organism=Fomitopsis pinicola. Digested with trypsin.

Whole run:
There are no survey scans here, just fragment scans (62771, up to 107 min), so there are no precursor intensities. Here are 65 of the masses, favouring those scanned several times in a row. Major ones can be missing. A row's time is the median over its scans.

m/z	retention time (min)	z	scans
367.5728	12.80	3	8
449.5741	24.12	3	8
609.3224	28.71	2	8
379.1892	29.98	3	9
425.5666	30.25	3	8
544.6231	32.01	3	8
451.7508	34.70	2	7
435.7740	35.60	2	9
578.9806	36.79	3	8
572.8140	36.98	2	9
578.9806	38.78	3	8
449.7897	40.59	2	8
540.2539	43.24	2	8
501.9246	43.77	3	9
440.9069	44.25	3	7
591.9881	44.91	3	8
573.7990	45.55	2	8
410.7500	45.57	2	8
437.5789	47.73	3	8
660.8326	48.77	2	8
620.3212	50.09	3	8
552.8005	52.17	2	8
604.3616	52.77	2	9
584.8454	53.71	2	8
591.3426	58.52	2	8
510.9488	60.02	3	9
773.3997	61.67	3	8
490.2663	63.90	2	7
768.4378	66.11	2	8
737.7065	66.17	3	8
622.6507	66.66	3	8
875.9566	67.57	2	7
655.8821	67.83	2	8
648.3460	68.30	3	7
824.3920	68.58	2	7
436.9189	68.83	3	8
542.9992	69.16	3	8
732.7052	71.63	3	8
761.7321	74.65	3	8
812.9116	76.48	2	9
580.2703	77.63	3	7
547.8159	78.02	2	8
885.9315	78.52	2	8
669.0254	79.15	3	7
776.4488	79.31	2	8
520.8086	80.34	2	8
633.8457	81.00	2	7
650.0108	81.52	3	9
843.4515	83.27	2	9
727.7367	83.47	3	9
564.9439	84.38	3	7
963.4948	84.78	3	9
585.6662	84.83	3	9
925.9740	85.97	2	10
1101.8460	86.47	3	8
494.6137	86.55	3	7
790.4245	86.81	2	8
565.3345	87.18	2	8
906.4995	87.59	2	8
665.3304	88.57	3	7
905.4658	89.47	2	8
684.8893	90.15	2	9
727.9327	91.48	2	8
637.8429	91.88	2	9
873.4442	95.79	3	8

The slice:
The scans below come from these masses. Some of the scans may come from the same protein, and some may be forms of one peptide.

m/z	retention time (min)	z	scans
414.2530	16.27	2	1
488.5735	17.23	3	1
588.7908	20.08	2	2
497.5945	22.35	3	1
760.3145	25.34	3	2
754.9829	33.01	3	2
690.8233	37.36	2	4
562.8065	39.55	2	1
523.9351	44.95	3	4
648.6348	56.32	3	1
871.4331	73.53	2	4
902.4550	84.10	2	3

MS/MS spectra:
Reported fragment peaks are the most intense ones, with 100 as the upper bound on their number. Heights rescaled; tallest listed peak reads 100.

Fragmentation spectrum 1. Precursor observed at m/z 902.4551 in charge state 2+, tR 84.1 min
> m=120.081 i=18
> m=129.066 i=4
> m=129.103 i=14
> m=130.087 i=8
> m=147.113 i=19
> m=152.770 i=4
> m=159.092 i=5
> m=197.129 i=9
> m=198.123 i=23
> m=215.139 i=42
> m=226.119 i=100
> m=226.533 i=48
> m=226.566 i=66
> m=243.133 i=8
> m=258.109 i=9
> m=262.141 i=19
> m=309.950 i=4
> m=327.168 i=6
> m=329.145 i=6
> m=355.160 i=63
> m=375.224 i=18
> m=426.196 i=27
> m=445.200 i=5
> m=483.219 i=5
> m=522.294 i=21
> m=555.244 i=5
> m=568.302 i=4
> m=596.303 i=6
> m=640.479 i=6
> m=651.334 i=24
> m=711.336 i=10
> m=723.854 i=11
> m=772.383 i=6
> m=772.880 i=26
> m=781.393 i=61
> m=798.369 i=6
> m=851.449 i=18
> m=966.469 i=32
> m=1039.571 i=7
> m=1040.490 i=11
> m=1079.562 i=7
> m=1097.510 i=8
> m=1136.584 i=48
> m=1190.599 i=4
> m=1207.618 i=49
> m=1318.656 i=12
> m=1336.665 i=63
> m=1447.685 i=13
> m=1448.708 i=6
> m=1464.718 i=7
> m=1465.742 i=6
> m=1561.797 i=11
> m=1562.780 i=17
Ions assigned: immonium F = 120.081 | internal AG = 129.066 | y1-H2O = 129.103 | y1-NH3 = 130.087 | y1 = 147.113 | internal PQ-CO = 198.123 | a2 = 215.139 | internal PQ = 226.119 | b2 = 243.133 | internal QE = 258.109 | y2 = 262.141 | internal QEA = 329.145 | internal PQE = 355.160 | y3 = 375.224 | internal PQEA = 426.196 | internal PQEAG = 483.219 | y4 = 522.294 | internal PQEAGL = 596.303 | y5 = 651.334 | y13-H2O++ = 723.854 | y14-H2O++ = 772.383 | y14-NH3++ = 772.880 | y14++ = 781.393 | y7 = 851.449 | y8 = 966.469 | b10 = 1040.490 | y9 = 1079.562 | y10 = 1136.584 | y11-NH3 = 1190.599 | y11 = 1207.618 | y12-H2O = 1318.656 | y12 = 1336.665 | y13-NH3 = 1447.685 | y13 = 1464.718 | y14 = 1561.797
Candidates, best first:
1. EIPQEAGLDSIEFLDK (0.99)
From: Succinate dehydrogenase [ubiquinone] flavoprotein subunit, mitochondrial (FOMPIDRAFT_1024584, S8E591, Fomitopsis schrenkii)

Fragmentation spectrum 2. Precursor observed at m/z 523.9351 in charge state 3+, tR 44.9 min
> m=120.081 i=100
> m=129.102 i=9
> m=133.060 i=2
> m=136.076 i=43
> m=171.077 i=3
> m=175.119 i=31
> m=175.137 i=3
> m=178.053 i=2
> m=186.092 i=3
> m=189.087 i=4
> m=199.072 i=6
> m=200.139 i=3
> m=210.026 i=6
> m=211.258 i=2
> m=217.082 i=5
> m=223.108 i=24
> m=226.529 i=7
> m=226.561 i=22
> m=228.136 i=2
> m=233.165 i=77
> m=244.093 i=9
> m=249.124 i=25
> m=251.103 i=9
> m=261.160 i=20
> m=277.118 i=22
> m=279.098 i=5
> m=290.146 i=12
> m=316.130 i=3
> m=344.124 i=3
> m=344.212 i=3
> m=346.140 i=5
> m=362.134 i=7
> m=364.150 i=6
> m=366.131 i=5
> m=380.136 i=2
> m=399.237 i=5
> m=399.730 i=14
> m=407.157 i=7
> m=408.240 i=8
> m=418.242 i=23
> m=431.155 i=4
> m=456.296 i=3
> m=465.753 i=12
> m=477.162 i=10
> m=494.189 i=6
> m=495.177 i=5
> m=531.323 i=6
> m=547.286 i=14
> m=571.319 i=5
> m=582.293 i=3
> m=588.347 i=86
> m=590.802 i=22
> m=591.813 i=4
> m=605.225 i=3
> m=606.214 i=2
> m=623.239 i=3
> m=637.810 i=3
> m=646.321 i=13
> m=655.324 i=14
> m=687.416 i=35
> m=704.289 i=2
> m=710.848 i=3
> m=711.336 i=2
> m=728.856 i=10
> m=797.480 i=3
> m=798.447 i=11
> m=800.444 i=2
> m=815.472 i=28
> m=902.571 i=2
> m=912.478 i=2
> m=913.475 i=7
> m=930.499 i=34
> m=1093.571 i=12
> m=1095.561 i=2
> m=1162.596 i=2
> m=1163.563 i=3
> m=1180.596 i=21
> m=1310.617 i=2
Ions assigned: immonium F = 120.081 | immonium Y = 136.076 | y1 = 175.119 | internal ES-CO = 189.087 | internal ES-H2O = 199.072 | internal QV-CO = 200.139 | internal ES = 217.082 | internal SY-CO = 223.108 | internal QV = 228.136 | a2 = 233.165 | internal DQ = 244.093 | internal FE-CO = 249.124 | internal SY = 251.103 | b2 = 261.160 | internal FE = 277.118 | internal YD = 279.098 | y2 = 290.146 | y6++ = 344.212 | internal FES-H2O = 346.140 | internal FES = 364.150 | internal SYD = 366.131 | y7-H2O++ = 399.237 | y7-NH3++ = 399.730 | internal YDQ = 407.157 | y7++ = 408.240 | y3 = 418.242 | y8++ = 465.753 | internal SYDQ = 494.189 | y4 = 531.323 | y9++ = 547.286 | y5-NH3 = 571.319 | y10-NH3++ = 582.293 | y5 = 588.347 | y10++ = 590.802 | y11-H2O++ = 646.321 | y11++ = 655.324 | y6 = 687.416 | y12++ = 728.856 | y7-NH3 = 798.447 | y7 = 815.472 | y8-NH3 = 913.475 | y8 = 930.499 | y9 = 1093.571 | y10-H2O = 1162.596 | y10-NH3 = 1163.563 | y10 = 1180.596
Candidates, best first:
1. IFESYDQVGIKDR (0.99)
From: Succinate dehydrogenase [ubiquinone] flavoprotein subunit, mitochondrial (FOMPIDRAFT_1024584, S8E591, Fomitopsis schrenkii)

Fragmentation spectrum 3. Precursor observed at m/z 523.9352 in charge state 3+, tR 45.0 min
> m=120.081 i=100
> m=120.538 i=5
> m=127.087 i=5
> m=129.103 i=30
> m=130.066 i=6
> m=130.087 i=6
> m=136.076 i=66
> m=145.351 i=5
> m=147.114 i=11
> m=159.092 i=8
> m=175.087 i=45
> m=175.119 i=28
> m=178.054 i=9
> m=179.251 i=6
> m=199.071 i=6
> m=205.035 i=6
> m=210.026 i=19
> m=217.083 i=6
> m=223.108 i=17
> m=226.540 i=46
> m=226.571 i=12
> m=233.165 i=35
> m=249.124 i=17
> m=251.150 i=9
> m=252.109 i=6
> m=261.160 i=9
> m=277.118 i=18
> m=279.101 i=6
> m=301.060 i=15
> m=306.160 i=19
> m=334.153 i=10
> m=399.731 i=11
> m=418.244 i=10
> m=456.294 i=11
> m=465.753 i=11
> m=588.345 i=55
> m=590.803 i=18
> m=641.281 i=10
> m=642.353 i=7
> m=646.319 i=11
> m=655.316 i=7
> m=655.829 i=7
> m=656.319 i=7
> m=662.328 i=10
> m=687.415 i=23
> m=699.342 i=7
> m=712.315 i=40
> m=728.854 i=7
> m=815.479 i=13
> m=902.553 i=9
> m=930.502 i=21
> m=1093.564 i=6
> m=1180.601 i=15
The same precursor as scan 2 and at about the same time. Recurring here: that scan's y7, y8, y8++, y9, y10, y10++, y11++ and y12++.
Ions assigned: immonium F = 120.081 | immonium Y = 136.076 | y1 = 175.119 | internal ES-H2O = 199.071 | internal ES = 217.083 | a2 = 233.165 | internal FE-CO = 249.124 | b2 = 261.160 | internal FE = 277.118 | y7-NH3++ = 399.731 | y3 = 418.244 | y8++ = 465.753 | y5 = 588.345 | y10++ = 590.803 | y11-H2O++ = 646.319 | y11++ = 655.316 | y6 = 687.415 | y12++ = 728.854 | y7 = 815.479 | y8 = 930.502 | y9 = 1093.564 | y10 = 1180.601
Candidates, best first:
1. IFESYDQVGIKDR (0.99)
From: Succinate dehydrogenase [ubiquinone] flavoprotein subunit, mitochondrial (FOMPIDRAFT_1024584, S8E591, Fomitopsis schrenkii)

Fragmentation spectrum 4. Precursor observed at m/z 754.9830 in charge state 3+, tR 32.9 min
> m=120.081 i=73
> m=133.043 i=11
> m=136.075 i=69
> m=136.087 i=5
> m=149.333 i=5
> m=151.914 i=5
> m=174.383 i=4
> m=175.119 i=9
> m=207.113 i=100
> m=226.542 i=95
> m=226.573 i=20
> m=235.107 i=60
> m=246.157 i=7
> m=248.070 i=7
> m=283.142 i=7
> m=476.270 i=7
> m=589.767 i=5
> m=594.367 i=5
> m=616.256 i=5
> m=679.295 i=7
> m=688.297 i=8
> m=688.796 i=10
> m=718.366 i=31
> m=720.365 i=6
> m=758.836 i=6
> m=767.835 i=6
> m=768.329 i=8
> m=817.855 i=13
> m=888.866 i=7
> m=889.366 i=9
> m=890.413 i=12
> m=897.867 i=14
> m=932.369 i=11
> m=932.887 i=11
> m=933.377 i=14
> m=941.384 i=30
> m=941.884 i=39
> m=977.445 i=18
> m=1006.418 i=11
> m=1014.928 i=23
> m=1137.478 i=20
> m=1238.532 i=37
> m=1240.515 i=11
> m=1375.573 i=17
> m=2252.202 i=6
Ions assigned: immonium F = 120.081 | immonium C(cam) = 133.043 | immonium Y = 136.075 | y1 = 175.119 | a2 = 207.113 | b2 = 235.107 | y2 = 246.157 | internal SC(cam) = 248.070 | y4 = 476.270 | y13-H2O++ = 679.295 | y13++ = 688.297 | y13++ 13C = 688.796 | y7 = 718.366 | y16++ = 817.855 | y17-H2O++ = 888.866 | y17-NH3++ = 889.366 | y9 = 890.413 | y17++ = 897.867 | y18-H2O++ = 932.369 | y18++ = 941.384 | y18++ 13C = 941.884 | y10 = 977.445 | y19-NH3++ = 1006.418 | y19++ = 1014.928 | y11 = 1137.478 | y12 = 1238.532 | y13 = 1375.573
Candidates, best first:
1. AYFSC(cam)TSAHTC(cam)SGDGNAMVAR (0.99)
From: Succinate dehydrogenase [ubiquinone] flavoprotein subunit, mitochondrial (FOMPIDRAFT_1024584, S8E591, Fomitopsis schrenkii)

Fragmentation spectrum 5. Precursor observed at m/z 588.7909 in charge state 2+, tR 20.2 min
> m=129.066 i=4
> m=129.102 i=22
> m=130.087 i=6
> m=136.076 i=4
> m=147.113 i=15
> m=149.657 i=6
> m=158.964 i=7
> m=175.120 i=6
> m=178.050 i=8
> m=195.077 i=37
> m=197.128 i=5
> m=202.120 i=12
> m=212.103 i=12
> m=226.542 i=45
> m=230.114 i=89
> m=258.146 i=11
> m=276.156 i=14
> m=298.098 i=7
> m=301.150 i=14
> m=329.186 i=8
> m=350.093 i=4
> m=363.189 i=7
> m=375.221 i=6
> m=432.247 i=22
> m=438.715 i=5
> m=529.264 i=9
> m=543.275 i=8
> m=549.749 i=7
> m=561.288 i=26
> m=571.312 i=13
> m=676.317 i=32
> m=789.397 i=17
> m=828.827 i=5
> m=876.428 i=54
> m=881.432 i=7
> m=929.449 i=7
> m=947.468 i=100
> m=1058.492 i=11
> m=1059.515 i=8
Ions assigned: y1-H2O = 129.102 | y1-NH3 = 130.087 | y1 = 147.113 | a2 = 202.120 | b2-H2O = 212.103 | b2 = 230.114 | y2-H2O = 258.146 | y2 = 276.156 | b3 = 301.150 | y3 = 375.221 | y4 = 432.247 | y8++ = 438.715 | y10-H2O++ = 529.264 | y5-H2O = 543.275 | y5 = 561.288 | y6 = 676.317 | y7 = 789.397 | y8 = 876.428 | y9-H2O = 929.449 | y9 = 947.468 | y10-NH3 = 1058.492
Candidates, best first:
1. TQASLDEGVEK (0.99)
From: Succinate dehydrogenase [ubiquinone] flavoprotein subunit, mitochondrial (FOMPIDRAFT_1024584, S8E591, Fomitopsis schrenkii)

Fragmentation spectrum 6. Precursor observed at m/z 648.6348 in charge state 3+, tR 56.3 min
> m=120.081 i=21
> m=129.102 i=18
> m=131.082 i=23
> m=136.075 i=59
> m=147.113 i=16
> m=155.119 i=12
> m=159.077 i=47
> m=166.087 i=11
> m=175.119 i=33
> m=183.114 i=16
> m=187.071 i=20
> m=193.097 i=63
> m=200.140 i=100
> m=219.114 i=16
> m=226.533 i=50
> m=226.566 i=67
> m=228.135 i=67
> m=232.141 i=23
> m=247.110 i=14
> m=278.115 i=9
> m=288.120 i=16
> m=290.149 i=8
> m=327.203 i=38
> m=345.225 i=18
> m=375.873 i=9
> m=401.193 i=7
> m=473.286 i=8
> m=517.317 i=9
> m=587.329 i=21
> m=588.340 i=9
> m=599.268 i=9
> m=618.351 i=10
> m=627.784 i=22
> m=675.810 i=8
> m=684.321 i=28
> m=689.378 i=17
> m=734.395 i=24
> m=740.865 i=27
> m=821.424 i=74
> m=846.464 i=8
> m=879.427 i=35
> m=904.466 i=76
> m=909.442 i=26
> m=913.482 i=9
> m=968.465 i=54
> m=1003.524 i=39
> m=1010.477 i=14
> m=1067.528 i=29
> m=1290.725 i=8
Ions assigned: immonium F = 120.081 | immonium Y = 136.075 | a2 = 159.077 | y1 = 175.119 | b2 = 187.071 | internal GGY = 278.115 | y10++ = 627.784 | y11-NH3++ = 675.810 | y11++ = 684.321 | y12++ = 740.865 | y15++ = 879.427
Candidates, best first:
1. GEGGYLLNSEGERFMER (0.90)
From: Succinate dehydrogenase [ubiquinone] flavoprotein subunit, mitochondrial (FOMPIDRAFT_1024584, S8E591, Fomitopsis schrenkii)
Further peaks fit a co-eluting peptide: NLVM(ox)SFNQIGR (2+, m/z 647.83): b2 = 228.135 | y2 = 232.141 | b3 = 327.203 | y3 = 345.225 | y4 = 473.286 | y5 = 587.329 | y6 = 734.395 | y7 = 821.424 | y8 = 968.465 | y9 = 1067.528

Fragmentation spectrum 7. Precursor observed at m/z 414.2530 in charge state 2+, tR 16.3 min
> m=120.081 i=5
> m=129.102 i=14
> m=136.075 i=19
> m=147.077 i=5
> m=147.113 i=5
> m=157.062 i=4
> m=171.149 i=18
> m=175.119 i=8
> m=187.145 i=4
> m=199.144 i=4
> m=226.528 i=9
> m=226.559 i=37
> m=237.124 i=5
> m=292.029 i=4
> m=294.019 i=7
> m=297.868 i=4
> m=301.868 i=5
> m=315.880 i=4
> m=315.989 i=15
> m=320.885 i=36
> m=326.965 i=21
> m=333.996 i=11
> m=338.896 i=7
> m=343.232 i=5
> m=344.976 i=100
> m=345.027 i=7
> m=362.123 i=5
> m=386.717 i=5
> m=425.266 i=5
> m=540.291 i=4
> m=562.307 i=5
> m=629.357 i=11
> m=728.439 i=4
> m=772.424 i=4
Ions assigned: y1-H2O = 129.102 | y1 = 147.113 | a2 = 171.149 | b2 = 199.144 | y3 = 343.232 | y6 = 629.357 | y7 = 728.439
Candidates, best first:
1. VVATNPVK (0.90)
From: Succinate dehydrogenase [ubiquinone] flavoprotein subunit, mitochondrial (FOMPIDRAFT_1024584, S8E591, Fomitopsis schrenkii)

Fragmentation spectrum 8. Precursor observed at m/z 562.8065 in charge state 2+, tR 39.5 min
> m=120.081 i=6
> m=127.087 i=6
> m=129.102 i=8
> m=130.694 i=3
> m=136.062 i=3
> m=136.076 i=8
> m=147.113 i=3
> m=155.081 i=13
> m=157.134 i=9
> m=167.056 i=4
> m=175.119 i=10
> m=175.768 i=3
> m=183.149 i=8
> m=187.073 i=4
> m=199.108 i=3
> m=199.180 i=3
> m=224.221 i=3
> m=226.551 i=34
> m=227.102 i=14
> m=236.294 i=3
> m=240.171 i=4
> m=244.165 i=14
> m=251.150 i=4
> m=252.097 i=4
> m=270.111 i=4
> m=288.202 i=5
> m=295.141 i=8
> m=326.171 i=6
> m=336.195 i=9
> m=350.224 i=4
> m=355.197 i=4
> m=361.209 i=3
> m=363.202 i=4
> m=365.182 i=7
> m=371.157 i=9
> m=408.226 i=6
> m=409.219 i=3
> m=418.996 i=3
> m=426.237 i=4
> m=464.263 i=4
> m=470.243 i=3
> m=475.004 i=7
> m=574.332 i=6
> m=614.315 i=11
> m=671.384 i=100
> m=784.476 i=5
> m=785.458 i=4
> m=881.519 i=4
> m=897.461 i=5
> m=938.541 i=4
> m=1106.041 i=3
Ions assigned: y1 = 175.119 | b2 = 187.073 | internal DGP = 270.111 | y2 = 288.202 | y6++ = 336.195 | y5 = 574.332 | y6 = 671.384 | y7 = 784.476 | y8 = 881.519 | y9 = 938.541
Candidates, best first:
1. ADGPLPTANIR (0.99)
From: Succinate dehydrogenase [ubiquinone] flavoprotein subunit, mitochondrial (FOMPIDRAFT_1024584, S8E591, Fomitopsis schrenkii)

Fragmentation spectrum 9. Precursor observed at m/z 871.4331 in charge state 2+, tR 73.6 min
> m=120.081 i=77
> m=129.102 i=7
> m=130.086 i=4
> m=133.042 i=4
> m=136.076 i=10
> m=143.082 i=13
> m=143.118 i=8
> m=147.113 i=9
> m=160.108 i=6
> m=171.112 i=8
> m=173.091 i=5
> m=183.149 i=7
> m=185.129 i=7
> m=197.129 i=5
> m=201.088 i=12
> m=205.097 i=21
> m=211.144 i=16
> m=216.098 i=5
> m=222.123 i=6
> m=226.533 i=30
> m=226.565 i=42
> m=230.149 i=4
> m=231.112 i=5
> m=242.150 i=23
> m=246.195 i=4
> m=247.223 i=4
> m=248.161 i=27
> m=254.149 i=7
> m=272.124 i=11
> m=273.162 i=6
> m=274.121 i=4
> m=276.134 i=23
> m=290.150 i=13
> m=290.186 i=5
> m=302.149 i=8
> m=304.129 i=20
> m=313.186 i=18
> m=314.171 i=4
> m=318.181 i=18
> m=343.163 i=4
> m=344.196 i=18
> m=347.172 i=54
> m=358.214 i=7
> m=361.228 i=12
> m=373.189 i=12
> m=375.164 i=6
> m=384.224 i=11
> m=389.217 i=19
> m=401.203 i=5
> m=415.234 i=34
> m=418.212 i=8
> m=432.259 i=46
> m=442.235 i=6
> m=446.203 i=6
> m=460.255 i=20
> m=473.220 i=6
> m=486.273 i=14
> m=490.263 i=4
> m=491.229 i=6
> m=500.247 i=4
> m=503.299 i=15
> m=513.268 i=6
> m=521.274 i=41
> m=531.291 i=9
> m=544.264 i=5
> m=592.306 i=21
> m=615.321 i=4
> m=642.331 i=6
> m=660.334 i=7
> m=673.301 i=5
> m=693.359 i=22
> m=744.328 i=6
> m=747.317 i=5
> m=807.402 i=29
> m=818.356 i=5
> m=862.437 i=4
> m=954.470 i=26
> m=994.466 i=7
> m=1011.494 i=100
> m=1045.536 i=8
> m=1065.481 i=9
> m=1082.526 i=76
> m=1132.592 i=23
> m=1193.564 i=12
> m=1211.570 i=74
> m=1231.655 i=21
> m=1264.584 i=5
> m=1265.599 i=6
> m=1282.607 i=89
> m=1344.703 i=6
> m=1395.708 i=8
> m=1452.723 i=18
Ions assigned: immonium F = 120.081 | y1-H2O = 129.102 | y1-NH3 = 130.086 | immonium C(cam) = 133.042 | b2 = 143.082 | internal GL-CO = 143.118 | y1 = 147.113 | internal GL = 171.112 | internal TA = 173.091 | internal LA = 185.129 | internal AE = 201.088 | internal FG = 205.097 | internal NT = 216.098 | y2-H2O = 230.149 | internal GLA = 242.150 | y2 = 248.161 | internal AEA = 272.124 | internal C(cam)I = 274.121 | internal AFG = 276.134 | b3 = 290.150 | internal LAE = 314.171 | internal FGL = 318.181 | b4 = 347.172 | internal AFGL = 389.217 | a5 = 432.259 | internal TAC(cam)I = 446.203 | b5 = 460.255 | a6 = 503.299 | y4 = 521.274 | b6 = 531.291 | y5 = 592.306 | b7 = 660.334 | y6 = 693.359 | y7 = 807.402 | y8 = 954.470 | y9-NH3 = 994.466 | y9 = 1011.494 | y10 = 1082.526 | y11-H2O = 1193.564 | y11 = 1211.570 | y12 = 1282.607 | y14 = 1452.723
Candidates, best first:
1. AAFGLAEAGFNTAC(cam)ITK (0.99)
From: Succinate dehydrogenase [ubiquinone] flavoprotein subunit, mitochondrial (FOMPIDRAFT_1024584, S8E591, Fomitopsis schrenkii)

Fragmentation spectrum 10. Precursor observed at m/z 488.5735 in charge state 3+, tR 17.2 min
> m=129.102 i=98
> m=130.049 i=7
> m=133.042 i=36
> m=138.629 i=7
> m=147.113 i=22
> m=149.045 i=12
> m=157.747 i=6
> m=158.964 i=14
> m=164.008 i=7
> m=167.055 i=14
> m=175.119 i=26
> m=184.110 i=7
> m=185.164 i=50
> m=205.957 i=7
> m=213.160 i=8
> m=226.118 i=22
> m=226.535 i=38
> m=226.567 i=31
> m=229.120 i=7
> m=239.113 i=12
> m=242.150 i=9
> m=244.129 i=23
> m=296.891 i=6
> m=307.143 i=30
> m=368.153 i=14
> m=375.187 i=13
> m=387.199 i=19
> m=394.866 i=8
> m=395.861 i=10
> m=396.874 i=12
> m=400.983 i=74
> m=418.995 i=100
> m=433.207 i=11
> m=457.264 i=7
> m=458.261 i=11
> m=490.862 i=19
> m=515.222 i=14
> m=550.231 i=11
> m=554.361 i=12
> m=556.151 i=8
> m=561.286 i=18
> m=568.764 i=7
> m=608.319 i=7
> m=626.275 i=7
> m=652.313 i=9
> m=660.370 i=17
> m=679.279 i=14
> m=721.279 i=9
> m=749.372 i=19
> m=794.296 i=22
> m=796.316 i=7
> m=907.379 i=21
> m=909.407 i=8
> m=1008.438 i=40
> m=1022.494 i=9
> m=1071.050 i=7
Ions assigned: y1-H2O = 129.102 | immonium C(cam) = 133.042 | y1 = 147.113 | a2 = 185.164 | b2 = 213.160 | y2 = 307.143 | internal IDKT = 458.261 | y4 = 550.231 | y9++ = 568.764 | y10++ = 626.275 | y5 = 679.279 | y6 = 794.296 | y7 = 907.379 | y8 = 1008.438
Candidates, best first:
1. VIDKTLDENEC(cam)K (0.99)
From: Succinate dehydrogenase [ubiquinone] flavoprotein subunit, mitochondrial (FOMPIDRAFT_1024584, S8E591, Fomitopsis schrenkii)

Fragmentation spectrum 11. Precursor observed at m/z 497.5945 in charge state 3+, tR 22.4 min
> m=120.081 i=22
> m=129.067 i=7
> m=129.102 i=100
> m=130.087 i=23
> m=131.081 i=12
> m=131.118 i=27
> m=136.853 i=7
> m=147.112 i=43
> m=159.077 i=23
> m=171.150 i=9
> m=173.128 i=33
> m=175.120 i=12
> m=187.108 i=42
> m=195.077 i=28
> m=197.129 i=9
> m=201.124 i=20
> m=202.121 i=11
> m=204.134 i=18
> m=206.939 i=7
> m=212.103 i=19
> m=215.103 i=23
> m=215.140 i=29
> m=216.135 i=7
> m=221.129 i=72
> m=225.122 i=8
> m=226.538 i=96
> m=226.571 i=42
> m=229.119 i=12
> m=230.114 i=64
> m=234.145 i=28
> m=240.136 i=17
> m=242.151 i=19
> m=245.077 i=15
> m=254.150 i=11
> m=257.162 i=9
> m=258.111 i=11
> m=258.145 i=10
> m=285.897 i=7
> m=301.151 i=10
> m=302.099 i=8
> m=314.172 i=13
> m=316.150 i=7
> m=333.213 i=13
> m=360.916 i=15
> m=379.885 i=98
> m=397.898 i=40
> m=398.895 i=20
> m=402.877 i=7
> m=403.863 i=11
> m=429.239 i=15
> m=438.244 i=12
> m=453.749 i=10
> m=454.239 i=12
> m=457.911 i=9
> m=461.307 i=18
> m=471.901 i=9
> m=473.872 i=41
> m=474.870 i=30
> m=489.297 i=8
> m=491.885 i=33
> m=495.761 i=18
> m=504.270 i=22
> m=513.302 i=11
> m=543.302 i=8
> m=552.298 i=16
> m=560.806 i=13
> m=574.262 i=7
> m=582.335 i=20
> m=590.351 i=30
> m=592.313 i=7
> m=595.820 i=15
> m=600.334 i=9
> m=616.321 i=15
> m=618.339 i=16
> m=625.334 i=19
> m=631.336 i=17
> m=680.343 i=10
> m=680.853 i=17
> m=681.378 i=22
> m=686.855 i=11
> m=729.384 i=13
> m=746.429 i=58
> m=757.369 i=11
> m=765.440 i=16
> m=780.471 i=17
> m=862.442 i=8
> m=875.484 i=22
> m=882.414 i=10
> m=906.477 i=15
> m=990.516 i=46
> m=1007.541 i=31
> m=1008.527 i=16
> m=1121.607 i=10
Relative to scan 5, the neutral mass is about 314.19 Da heavier. Recurring here: scan 5's b2, b3 and y1. Shifted by that mass, divided by the ion's charge: scan 5's y2 to 590.351 (y5 here), y4 to 746.429 (y7 here), y5 to 875.484 (y8 here), y6 to 990.516 (y9 here), y8++ to 595.820 (y11++ here).
Ions assigned: y1-H2O = 129.102 | y1-NH3 = 130.087 | y1 = 147.112 | a2 = 202.121 | b2-H2O = 212.103 | y2-H2O = 216.135 | b2 = 230.114 | y2 = 234.145 | b3 = 301.151 | internal DEG = 302.099 | internal SLD = 316.150 | y3 = 333.213 | y8-H2O++ = 429.239 | y8++ = 438.244 | y4 = 461.307 | y9++ = 495.761 | y10-H2O++ = 543.302 | y10++ = 552.298 | y5 = 590.351 | y11++ = 595.820 | y12++ = 631.336 | y13-NH3++ = 686.855 | y7 = 746.429 | y8 = 875.484 | y9 = 990.516
Candidates, best first:
1. TQASLDEGVEKVSK (0.99)
From: Succinate dehydrogenase [ubiquinone] flavoprotein subunit, mitochondrial (FOMPIDRAFT_1024584, S8E591, Fomitopsis schrenkii)

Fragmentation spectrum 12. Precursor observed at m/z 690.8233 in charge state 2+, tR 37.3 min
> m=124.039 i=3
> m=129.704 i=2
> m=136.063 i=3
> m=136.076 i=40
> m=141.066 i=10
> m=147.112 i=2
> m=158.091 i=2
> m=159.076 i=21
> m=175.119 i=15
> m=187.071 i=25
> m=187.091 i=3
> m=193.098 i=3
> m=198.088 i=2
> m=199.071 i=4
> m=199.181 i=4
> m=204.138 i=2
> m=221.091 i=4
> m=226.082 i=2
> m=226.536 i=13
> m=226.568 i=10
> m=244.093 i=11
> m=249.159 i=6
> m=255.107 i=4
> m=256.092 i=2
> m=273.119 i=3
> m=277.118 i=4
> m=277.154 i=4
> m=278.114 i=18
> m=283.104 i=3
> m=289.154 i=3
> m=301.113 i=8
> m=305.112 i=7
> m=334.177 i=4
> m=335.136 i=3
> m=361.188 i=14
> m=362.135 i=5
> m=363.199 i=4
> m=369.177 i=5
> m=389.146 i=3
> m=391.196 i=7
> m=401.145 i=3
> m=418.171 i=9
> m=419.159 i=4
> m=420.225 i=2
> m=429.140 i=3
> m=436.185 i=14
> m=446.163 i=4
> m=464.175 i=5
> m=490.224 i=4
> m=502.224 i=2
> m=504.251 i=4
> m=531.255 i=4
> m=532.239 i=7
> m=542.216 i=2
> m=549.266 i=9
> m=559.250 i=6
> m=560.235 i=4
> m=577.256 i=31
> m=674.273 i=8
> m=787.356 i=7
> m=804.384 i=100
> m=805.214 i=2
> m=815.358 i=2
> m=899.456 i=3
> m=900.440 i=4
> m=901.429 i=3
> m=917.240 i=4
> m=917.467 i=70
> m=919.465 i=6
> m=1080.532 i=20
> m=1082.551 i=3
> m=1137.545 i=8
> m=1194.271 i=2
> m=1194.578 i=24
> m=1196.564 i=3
Ions assigned: immonium Y = 136.076 | y1-NH3 = 158.091 | a2 = 159.076 | y1 = 175.119 | b2 = 187.071 | internal GY-CO = 193.098 | internal GY = 221.091 | b3-H2O = 226.082 | b3 = 244.093 | internal YL-CO = 249.159 | a4 = 273.119 | internal YL = 277.154 | internal GGY = 278.114 | b4-H2O = 283.104 | b4 = 301.113 | internal GYL = 334.177 | y3 = 361.188 | internal GGYL = 391.196 | a5 = 436.185 | b5-H2O = 446.163 | b5 = 464.175 | y4 = 490.224 | a6 = 549.266 | b6-H2O = 559.250 | y5-NH3 = 560.235 | b6 = 577.256 | y6-NH3 = 674.273 | b8-NH3 = 787.356 | b8 = 804.384 | y8-H2O = 899.456 | y8-NH3 = 900.440 | y8 = 917.467 | y9 = 1080.532 | y10 = 1137.545 | y11 = 1194.578
Candidates, best first:
1. GEGGYLLNSEGER (0.99)
From: Succinate dehydrogenase [ubiquinone] flavoprotein subunit, mitochondrial (FOMPIDRAFT_1024584, S8E591, Fomitopsis schrenkii)

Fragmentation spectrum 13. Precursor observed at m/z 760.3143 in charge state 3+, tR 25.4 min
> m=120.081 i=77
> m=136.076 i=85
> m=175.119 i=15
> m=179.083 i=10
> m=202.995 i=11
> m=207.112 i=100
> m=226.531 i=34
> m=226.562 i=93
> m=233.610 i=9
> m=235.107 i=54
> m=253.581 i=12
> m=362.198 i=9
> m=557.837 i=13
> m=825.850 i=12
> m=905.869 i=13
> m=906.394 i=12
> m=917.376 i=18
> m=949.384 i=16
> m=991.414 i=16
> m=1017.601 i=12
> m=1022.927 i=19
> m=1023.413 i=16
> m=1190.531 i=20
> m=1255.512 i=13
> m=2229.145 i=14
Relative to scan 4, this peptide measures about 15.99 Da heavier. Shared peaks include scan 4's b2 and y1. Moved by the same mass, divided by the ion's charge: scan 4's y16++ to 825.850, y17++ to 905.869, y18++ to 949.384, y19++ to 1022.927.
Ions assigned: immonium F = 120.081 | immonium Y = 136.076 | y1 = 175.119 | a2 = 207.112 | b2 = 235.107 | y16++ = 825.850 | y17++ = 905.869 | y18++ = 949.384 | y19++ = 1022.927
Candidates, best first:
1. AYFSC(cam)TSAHTC(cam)SGDGNAM(ox)VAR (0.90)
From: Succinate dehydrogenase [ubiquinone] flavoprotein subunit, mitochondrial (FOMPIDRAFT_1024584, S8E591, Fomitopsis schrenkii)

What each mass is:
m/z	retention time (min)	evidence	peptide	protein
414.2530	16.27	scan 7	VVATNPVK	Succinate dehydrogenase [ubiquinone] flavoprotein subunit, mitochondrial (S8E591)
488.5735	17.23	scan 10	VIDKTLDENEC(cam)K	Succinate dehydrogenase [ubiquinone] flavoprotein subunit, mitochondrial (S8E591)
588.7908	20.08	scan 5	TQASLDEGVEK	Succinate dehydrogenase [ubiquinone] flavoprotein subunit, mitochondrial (S8E591)
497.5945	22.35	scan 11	TQASLDEGVEKVSK	Succinate dehydrogenase [ubiquinone] flavoprotein subunit, mitochondrial (S8E591)
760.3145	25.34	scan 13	AYFSC(cam)TSAHTC(cam)SGDGNAM(ox)VAR	Succinate dehydrogenase [ubiquinone] flavoprotein subunit, mitochondrial (S8E591)
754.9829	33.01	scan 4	AYFSC(cam)TSAHTC(cam)SGDGNAMVAR	Succinate dehydrogenase [ubiquinone] flavoprotein subunit, mitochondrial (S8E591)
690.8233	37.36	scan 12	GEGGYLLNSEGER	Succinate dehydrogenase [ubiquinone] flavoprotein subunit, mitochondrial (S8E591)
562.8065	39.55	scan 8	ADGPLPTANIR	Succinate dehydrogenase [ubiquinone] flavoprotein subunit, mitochondrial (S8E591)
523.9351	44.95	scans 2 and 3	IFESYDQVGIKDR	Succinate dehydrogenase [ubiquinone] flavoprotein subunit, mitochondrial (S8E591)
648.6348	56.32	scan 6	GEGGYLLNSEGERFMER	Succinate dehydrogenase [ubiquinone] flavoprotein subunit, mitochondrial (S8E591)
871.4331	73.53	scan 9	AAFGLAEAGFNTAC(cam)ITK	Succinate dehydrogenase [ubiquinone] flavoprotein subunit, mitochondrial (S8E591)
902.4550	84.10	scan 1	EIPQEAGLDSIEFLDK	Succinate dehydrogenase [ubiquinone] flavoprotein subunit, mitochondrial (S8E591)

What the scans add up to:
- Scans 1, 2, 3, 4, 5, 6, 7, 8, 9, 10, 11, 12 and 13: 11 peptides of Succinate dehydrogenase [ubiquinone] flavoprotein subunit, mitochondrial (FOMPIDRAFT_1024584, S8E591, Fomitopsis schrenkii). These scans cover residues 26-33, 66-82, 252-272, 303-319, 474-489, 493-503, 519-545 and 619-630 of its 639 residues.